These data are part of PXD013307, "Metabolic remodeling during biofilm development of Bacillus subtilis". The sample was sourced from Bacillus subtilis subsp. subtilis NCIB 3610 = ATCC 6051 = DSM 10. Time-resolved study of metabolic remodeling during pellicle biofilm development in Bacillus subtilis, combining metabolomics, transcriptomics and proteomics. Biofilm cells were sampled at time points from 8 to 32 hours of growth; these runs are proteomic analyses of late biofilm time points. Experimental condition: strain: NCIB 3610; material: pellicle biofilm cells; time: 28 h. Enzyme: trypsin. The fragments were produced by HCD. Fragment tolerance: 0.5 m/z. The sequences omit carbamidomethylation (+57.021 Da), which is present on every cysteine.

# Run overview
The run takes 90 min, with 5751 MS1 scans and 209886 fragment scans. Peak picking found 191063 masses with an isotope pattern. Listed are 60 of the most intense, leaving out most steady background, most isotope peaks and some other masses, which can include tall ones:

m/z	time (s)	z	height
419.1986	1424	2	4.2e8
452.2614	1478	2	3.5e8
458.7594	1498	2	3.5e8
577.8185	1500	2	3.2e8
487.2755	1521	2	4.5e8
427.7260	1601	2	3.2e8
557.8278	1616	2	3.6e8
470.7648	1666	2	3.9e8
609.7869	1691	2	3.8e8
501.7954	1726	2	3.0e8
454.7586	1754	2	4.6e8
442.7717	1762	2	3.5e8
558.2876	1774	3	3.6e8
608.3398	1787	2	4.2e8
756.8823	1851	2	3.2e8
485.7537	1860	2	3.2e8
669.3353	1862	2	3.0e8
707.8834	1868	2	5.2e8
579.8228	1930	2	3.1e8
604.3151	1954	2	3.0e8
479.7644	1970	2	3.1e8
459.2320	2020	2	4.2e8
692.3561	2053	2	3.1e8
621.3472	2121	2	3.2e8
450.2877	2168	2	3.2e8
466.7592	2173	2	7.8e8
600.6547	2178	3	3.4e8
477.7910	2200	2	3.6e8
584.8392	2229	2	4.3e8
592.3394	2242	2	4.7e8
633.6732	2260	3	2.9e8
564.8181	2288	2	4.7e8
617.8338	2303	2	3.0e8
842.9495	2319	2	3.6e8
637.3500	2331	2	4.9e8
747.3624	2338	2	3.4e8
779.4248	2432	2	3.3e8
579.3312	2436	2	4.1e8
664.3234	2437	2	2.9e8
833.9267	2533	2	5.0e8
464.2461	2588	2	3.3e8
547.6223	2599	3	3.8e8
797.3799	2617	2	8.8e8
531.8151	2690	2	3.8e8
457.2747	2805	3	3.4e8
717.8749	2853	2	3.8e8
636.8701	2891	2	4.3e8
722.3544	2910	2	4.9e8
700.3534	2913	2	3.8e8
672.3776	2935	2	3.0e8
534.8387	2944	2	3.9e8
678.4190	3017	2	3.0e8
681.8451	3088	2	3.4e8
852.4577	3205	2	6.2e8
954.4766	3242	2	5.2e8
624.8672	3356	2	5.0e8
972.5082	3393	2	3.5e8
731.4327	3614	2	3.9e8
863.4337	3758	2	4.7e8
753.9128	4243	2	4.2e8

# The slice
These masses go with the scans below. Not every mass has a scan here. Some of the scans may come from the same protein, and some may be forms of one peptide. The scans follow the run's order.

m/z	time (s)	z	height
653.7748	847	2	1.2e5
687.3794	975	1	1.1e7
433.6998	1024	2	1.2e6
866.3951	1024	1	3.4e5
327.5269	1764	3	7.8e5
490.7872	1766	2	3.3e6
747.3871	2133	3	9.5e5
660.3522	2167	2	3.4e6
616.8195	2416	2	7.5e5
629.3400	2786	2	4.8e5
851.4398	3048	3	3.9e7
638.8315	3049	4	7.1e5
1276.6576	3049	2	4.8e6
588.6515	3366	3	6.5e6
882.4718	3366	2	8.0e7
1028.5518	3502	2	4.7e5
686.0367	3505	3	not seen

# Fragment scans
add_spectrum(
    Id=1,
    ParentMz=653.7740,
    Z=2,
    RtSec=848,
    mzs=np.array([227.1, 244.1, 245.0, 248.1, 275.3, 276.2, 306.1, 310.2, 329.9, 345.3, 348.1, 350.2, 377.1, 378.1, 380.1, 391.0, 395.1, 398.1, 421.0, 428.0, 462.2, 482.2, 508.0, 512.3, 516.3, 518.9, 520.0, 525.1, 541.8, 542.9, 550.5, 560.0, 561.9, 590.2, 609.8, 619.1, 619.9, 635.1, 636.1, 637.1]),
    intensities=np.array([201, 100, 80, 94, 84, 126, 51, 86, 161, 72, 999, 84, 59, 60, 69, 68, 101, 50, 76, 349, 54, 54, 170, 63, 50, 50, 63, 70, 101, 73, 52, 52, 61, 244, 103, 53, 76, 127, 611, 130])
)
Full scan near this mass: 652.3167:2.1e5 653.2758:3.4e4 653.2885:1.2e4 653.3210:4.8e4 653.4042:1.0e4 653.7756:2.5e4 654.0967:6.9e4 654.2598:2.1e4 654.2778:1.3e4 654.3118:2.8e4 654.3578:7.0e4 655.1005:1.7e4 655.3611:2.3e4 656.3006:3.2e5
Interpretation: no peptide assigned

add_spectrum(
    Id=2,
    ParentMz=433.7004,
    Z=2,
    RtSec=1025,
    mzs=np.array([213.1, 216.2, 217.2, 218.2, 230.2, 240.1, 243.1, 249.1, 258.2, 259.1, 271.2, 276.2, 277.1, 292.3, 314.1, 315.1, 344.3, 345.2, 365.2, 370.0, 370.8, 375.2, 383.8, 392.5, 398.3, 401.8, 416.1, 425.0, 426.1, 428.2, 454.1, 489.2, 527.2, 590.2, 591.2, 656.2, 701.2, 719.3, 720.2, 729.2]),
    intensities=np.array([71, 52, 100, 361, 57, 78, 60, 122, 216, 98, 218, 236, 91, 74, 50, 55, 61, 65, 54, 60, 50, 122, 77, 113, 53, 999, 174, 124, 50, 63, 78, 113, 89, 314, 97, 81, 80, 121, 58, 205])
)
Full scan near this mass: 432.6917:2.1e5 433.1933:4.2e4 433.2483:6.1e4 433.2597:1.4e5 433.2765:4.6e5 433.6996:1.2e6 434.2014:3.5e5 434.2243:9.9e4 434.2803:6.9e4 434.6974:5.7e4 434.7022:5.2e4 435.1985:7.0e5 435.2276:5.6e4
Interpretation: M(ox)ETNVEK
Estimated confidence: 98%
Alternative assignments: none in contention
Matched peaks: a2+ at 249.1 | y2-H2O+ at 258.2 | y2+ at 276.2 | y3+ at 375.2 | prec-H2O++ at 425.0 | y4+ at 489.2 | y5+ at 590.2 | y6+ at 719.3

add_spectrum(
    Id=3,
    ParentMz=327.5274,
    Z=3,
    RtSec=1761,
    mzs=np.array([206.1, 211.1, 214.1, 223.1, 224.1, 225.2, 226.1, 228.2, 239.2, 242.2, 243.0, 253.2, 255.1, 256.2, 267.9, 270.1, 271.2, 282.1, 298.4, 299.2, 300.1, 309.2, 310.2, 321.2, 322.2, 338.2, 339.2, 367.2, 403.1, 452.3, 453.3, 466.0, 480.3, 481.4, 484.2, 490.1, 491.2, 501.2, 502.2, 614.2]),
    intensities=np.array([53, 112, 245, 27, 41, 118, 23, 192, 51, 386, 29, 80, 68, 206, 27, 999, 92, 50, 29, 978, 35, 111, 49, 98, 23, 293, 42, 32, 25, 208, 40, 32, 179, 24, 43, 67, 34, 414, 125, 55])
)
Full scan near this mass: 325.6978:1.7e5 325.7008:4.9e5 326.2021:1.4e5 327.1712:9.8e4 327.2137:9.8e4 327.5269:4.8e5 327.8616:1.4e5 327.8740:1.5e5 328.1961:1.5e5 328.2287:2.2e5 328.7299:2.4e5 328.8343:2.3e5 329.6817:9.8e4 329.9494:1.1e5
Interpretation: RLPLYYR
Estimated confidence: 98%
Alternative assignments: none in contention
Matched peaks: a2+ at 242.2 | b2-NH3+ at 253.2 | b2+ at 270.1 | y2+ at 338.2 | b3+ at 367.2 | b4+ at 480.3 | b4+ isotope at 481.4 | y3-NH3+ at 484.2 | y3+ at 501.2 | y3+ isotope at 502.2 | y4+ at 614.2

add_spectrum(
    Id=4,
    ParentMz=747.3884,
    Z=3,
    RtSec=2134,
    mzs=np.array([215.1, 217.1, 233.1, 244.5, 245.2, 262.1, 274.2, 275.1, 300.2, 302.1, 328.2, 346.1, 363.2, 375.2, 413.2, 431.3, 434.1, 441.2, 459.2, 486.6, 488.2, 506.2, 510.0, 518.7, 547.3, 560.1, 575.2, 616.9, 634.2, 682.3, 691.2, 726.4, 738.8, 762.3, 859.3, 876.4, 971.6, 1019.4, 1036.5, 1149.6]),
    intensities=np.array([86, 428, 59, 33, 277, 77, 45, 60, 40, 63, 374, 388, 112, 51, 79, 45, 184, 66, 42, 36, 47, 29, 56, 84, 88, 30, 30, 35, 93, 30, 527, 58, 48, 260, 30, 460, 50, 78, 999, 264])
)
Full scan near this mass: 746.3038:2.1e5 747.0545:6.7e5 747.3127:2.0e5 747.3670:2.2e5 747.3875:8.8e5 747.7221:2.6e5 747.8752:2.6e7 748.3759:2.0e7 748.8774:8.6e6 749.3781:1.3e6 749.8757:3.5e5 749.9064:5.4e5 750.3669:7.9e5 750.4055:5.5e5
Interpretation: VHHLFQWSVSKEKTVDGDK
Estimated confidence: 90%
Alternative assignments: none in contention
Matched peaks: y2+ at 262.1 | a3+ at 346.1 | y4+ at 434.1 | a4+ at 459.2 | b8++ at 518.7 | y6+ or b5+ at 634.2 | y7+ or b6+ at 762.3 | y9+ at 1019.4

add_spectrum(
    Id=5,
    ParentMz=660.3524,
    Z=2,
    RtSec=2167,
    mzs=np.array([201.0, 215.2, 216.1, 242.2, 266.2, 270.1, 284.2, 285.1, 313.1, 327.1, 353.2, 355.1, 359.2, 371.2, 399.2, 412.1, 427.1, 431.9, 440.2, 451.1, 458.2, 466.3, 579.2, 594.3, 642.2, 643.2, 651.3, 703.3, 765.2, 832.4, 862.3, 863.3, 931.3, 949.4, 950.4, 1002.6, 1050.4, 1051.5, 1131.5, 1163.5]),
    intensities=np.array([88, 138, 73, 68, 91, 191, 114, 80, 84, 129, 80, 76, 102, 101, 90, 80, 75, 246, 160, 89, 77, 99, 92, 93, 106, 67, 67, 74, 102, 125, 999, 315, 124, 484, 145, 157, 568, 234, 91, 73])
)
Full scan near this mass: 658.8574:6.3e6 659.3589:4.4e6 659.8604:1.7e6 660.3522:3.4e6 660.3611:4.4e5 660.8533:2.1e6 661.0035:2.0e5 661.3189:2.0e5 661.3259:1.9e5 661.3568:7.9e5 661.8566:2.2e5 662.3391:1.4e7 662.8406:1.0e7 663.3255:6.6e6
Interpretation: GVITSPSVQFER
Estimated confidence: 99%
Alternative assignments: none in contention
Matched peaks: a3+ at 242.2 | b3+ at 270.1 | b4-H2O+ at 353.2 | b4+ at 371.2 | y7++ at 431.9 | b5-H2O+ at 440.2 | y3+ at 451.1 | b5+ at 458.2 | y8-H2O++ at 466.3 | y4+ at 579.2 | b7+ at 642.2 | prec-H2O++ at 651.3 | y6+ at 765.2 | y7+ at 862.3 | y7+ isotope at 863.3 | y8-H2O+ at 931.3 | y8+ at 949.4 | y8+ isotope at 950.4 | y9+ at 1050.4 | y9+ isotope at 1051.5 | y10+ at 1163.5

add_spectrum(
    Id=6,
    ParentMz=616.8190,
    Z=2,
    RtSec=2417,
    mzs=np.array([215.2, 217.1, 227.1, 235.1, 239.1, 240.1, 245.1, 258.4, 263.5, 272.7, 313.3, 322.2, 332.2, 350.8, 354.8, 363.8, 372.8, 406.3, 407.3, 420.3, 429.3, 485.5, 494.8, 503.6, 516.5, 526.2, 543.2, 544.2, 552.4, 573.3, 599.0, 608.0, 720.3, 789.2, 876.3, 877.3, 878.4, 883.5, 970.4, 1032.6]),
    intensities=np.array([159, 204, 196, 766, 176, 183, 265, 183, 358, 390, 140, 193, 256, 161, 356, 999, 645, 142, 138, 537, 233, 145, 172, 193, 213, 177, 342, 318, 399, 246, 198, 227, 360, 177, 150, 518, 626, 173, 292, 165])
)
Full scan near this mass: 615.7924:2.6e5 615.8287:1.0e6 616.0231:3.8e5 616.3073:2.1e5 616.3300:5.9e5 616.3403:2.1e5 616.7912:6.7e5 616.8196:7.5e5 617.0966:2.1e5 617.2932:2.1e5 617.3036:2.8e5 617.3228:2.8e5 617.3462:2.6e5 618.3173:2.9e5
Interpretation: DFSYFGALGKK
Estimated confidence: 99%
Alternative assignments: none in contention
Matched peaks: a2+ at 235.1 | b2-H2O+ at 245.1 | a3+ at 322.2 | y3+ at 332.2 | y5+ at 516.5 | y6+ at 573.3 | prec-H2O++ at 608.0 | y7+ at 720.3 | y8+ at 883.5 | y9+ at 970.4

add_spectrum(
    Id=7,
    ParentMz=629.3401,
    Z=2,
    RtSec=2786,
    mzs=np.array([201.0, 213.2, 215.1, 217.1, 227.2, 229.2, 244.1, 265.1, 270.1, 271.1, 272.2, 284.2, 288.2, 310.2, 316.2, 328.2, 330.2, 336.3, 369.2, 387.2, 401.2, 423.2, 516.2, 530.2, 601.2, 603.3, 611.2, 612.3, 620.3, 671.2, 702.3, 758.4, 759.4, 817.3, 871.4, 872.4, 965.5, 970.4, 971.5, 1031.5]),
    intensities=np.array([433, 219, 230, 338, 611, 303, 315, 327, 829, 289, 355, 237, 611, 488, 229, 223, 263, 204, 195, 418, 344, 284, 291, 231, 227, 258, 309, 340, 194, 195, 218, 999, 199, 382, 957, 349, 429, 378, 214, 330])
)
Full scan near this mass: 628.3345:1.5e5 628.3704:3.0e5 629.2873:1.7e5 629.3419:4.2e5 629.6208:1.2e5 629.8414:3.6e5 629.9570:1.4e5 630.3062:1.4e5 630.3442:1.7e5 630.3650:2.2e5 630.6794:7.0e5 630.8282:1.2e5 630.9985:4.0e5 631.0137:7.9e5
Interpretation: ASEVLSTFLYK
Estimated confidence: 99%
Alternative assignments: none in contention
Matched peaks: b3-H2O+ at 270.1 | b3+ at 288.2 | y2+ at 310.2 | y5++ at 336.3 | b4-H2O+ at 369.2 | b4+ at 387.2 | y3+ at 423.2 | prec-H2O++ at 620.3 | y5+ at 671.2 | y6+ at 758.4 | y6+ isotope at 759.4 | y7+ at 871.4 | y7+ isotope at 872.4 | y8+ at 970.4 | y8+ isotope at 971.5

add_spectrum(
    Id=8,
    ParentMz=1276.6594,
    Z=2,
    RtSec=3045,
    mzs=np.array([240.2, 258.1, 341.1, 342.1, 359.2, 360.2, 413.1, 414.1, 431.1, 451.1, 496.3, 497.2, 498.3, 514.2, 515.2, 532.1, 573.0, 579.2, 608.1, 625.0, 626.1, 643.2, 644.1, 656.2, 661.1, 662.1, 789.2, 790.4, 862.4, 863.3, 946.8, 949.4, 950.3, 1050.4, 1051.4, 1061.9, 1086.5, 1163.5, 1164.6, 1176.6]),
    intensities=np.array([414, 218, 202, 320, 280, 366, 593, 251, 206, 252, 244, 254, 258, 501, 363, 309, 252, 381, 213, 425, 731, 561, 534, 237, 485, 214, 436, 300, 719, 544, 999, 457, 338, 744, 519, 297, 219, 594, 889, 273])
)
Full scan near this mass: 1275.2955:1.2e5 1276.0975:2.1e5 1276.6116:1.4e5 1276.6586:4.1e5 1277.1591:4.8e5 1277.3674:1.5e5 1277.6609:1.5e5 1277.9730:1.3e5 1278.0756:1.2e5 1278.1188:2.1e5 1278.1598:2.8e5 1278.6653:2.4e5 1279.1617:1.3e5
Relative to scan 5, the neutral mass is about 1232.61 Da heavier. Recurring here: that scan's y3+, y4+, y7+, y8+, y9+ and y10+.
Interpretation: NSGTATEKPSLFGVITSPSVQFER
Estimated confidence: 99%
Alternative assignments: none in contention
Matched peaks: b4-H2O+ at 342.1 | b4+ at 360.2 | b5-H2O+ at 413.1 | b5+ at 431.1 | y3+ at 451.1 | b6-H2O+ at 514.2 | b6+ at 532.1 | y4+ at 579.2 | b7-H2O+ at 643.2 | b7+ at 661.1 | b7+ isotope at 662.1 | b8+ at 789.2 | y7+ at 862.4 | y8+ at 949.4 | y8+ isotope at 950.3 | y9+ at 1050.4 | y9+ isotope at 1051.4 | y19++ at 1061.9 | b11+ at 1086.5 | y10+ at 1163.5

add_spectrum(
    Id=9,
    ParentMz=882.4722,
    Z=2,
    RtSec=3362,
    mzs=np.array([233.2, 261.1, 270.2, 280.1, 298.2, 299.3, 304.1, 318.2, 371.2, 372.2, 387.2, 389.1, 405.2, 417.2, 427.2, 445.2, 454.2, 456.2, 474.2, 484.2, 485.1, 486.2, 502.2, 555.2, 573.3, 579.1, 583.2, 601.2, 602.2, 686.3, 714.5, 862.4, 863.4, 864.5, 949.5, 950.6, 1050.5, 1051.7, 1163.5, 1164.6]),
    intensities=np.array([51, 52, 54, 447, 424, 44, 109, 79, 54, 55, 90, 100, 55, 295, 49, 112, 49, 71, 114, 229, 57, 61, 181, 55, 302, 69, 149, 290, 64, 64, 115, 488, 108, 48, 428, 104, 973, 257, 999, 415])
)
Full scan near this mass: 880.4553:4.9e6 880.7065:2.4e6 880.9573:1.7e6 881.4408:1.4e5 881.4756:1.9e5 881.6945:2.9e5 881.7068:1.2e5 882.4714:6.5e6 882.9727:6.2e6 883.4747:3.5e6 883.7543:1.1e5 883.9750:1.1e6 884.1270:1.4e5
Relative to scan 5, this peptide measures about 444.24 Da heavier. Recurring here: scan 5's y4+, y7+, y8+, y9+ and y10+. Moved by the same mass: that scan's b3+ to 714.5 (b7+ here).
Interpretation: PSLFGVITSPSVQFER
Estimated confidence: 99%
Alternative assignments: none in contention
Matched peaks: a3+ at 270.2 | b3-H2O+ at 280.1 | b3+ at 298.2 | y2+ at 304.1 | a4+ at 417.2 | b4-H2O+ at 427.2 | b4+ at 445.2 | a5+ at 474.2 | b5-H2O+ at 484.2 | b5-H2O+ isotope at 485.1 | b5+ at 502.2 | a6+ or y10-H2O++ at 573.3 | y4+ at 579.1 | b6-H2O+ at 583.2 | b6+ at 601.2 | b6+ isotope at 602.2 | a7+ at 686.3 | b7+ at 714.5 | y7+ at 862.4 | y7+ isotope at 863.4 | y8+ at 949.5 | y8+ isotope at 950.6 | y9+ at 1050.5 | y9+ isotope at 1051.7 | y10+ at 1163.5 | y10+ isotope at 1164.6

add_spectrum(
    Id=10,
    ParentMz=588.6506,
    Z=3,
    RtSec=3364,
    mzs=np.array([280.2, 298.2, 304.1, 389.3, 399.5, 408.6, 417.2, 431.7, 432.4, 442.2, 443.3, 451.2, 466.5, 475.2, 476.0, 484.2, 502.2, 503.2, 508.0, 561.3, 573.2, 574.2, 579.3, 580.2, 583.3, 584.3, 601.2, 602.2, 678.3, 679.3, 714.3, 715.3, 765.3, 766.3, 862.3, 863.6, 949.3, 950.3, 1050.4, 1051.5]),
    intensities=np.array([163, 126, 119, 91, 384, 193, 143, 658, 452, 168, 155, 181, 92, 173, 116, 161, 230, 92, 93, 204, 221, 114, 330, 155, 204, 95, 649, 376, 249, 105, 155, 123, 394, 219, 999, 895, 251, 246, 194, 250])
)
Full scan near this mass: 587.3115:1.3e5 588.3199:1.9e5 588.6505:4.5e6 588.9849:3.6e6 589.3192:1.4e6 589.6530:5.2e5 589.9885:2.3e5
Same neutral mass as scan 9, at another charge and at about the same time. Recurring here: scan 9's b5+, b6+, b7+, y2+, y4+, y7+, y8+ and y9+.
Interpretation: PSLFGVITSPSVQFER
Estimated confidence: 99%
Alternative assignments: none in contention
Matched peaks: b3-H2O+ at 280.2 | b3+ at 298.2 | y2+ at 304.1 | a4+ at 417.2 | y7++ at 431.7 | y3+ at 451.2 | y8++ at 475.2 | b5-H2O+ at 484.2 | b5+ at 502.2 | b5+ isotope at 503.2 | y4-H2O+ at 561.3 | y10-H2O++ or a6+ at 573.2 | y4+ at 579.3 | y4+ isotope at 580.2 | b6-H2O+ at 583.3 | b6-H2O+ isotope at 584.3 | b6+ at 601.2 | y5+ at 678.3 | y5+ isotope at 679.3 | b7+ at 714.3 | y6+ at 765.3 | y6+ isotope at 766.3 | y7+ at 862.3 | y8+ at 949.3 | y9+ at 1050.4

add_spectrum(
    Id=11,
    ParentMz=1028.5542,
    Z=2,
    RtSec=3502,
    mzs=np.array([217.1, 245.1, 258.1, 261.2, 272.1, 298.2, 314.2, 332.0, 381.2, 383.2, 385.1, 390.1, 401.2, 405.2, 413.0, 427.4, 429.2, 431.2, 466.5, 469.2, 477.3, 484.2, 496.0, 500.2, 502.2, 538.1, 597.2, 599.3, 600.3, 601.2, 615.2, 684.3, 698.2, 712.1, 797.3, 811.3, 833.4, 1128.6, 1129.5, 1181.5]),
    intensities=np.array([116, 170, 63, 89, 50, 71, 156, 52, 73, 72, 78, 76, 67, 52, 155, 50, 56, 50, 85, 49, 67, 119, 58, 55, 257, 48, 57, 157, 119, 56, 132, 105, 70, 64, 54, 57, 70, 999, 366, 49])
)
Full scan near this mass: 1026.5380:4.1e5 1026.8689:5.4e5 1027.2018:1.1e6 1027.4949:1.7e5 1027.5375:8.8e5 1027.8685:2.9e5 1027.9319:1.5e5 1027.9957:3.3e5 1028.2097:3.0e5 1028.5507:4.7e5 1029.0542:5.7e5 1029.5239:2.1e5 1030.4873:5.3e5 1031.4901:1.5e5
Interpretation: DESVAILTVPAVAAQSITDR
Estimated confidence: 90%
Alternative assignments: none in contention
Matched peaks: a2+ at 217.1 | b2+ at 245.1 | y2-H2O+ at 272.1 | b3-H2O+ at 314.2 | b3+ at 332.0 | b4-H2O+ at 413.0 | b4+ at 431.2 | b5-H2O+ at 484.2 | b5+ at 502.2 | b6-H2O+ at 597.2 | b6+ at 615.2 | b8-H2O+ at 811.3 | y11+ at 1128.6 | y11+ isotope at 1129.5

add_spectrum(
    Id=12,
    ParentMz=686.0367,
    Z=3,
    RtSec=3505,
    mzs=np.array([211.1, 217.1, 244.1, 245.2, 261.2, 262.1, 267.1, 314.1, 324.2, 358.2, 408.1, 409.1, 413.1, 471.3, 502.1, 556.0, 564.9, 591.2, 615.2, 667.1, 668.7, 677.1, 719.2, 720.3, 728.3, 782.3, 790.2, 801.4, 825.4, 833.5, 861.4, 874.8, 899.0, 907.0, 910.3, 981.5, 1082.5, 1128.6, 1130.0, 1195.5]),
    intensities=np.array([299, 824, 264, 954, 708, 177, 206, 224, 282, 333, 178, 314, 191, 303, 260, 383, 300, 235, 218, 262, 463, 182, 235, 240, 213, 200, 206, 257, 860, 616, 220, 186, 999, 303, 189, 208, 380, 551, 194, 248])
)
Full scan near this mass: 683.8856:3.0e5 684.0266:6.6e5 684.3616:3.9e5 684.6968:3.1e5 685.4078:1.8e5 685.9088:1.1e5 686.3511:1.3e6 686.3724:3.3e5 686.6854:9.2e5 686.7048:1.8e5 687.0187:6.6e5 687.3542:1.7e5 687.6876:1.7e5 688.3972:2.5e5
Same neutral mass as scan 11, at another charge and at about the same time. The peaks in common include that scan's b2+, b5+, b6+ and y11+.
Interpretation: DESVAILTVPAVAAQSITDR
Estimated confidence: 90%
Alternative assignments: none in contention
Matched peaks: a2+ at 217.1 | b2+ at 245.2 | b3-H2O+ at 314.1 | b4-H2O+ at 413.1 | b5+ at 502.1 | y11++ at 564.9 | y5+ at 591.2 | b6+ at 615.2 | y6+ at 719.2 | b7+ at 728.3 | y7+ at 790.2 | a8+ at 801.4 | b17++ at 833.5 | y8+ at 861.4 | b18-H2O++ at 874.8 | b9-H2O+ at 910.3 | y11+ at 1128.6 | b12+ at 1195.5

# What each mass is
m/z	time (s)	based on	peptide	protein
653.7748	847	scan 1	unassigned	-
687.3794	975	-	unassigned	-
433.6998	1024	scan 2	M(ox)ETNVEK	yknW
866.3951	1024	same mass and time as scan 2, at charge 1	M(ox)ETNVEK	yknW
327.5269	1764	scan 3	RLPLYYR	rex
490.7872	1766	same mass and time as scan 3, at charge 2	RLPLYYR	rex
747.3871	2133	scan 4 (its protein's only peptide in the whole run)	VHHLFQWSVSKEKTVDGDK	orf4.60 (rests on one peptide)
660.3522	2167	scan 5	GVITSPSVQFER	yknW
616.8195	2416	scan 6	DFSYFGALGKK	rex
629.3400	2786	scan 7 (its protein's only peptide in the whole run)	ASEVLSTFLYK	yurN (rests on one peptide)
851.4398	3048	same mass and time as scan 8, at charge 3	NSGTATEKPSLFGVITSPSVQFER	yknW
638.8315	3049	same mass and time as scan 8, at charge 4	NSGTATEKPSLFGVITSPSVQFER	yknW
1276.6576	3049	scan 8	NSGTATEKPSLFGVITSPSVQFER	yknW
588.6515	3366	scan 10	PSLFGVITSPSVQFER	yknW
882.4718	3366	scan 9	PSLFGVITSPSVQFER	yknW
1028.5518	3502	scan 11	DESVAILTVPAVAAQSITDR	rex
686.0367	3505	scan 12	DESVAILTVPAVAAQSITDR	rex

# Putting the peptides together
- Scans 2, 5, 8, 9 and 10: 4 peptides of Membrane protein YknW (yknW, O31709). These scans cover residues 1-31 of its 231 residues.
- Scans 3, 6, 11 and 12: 3 peptides of Redox-sensing transcriptional repressor Rex (rex, O05521). These scans cover residues 15-21, 53-63 and 145-164 of its 215 residues.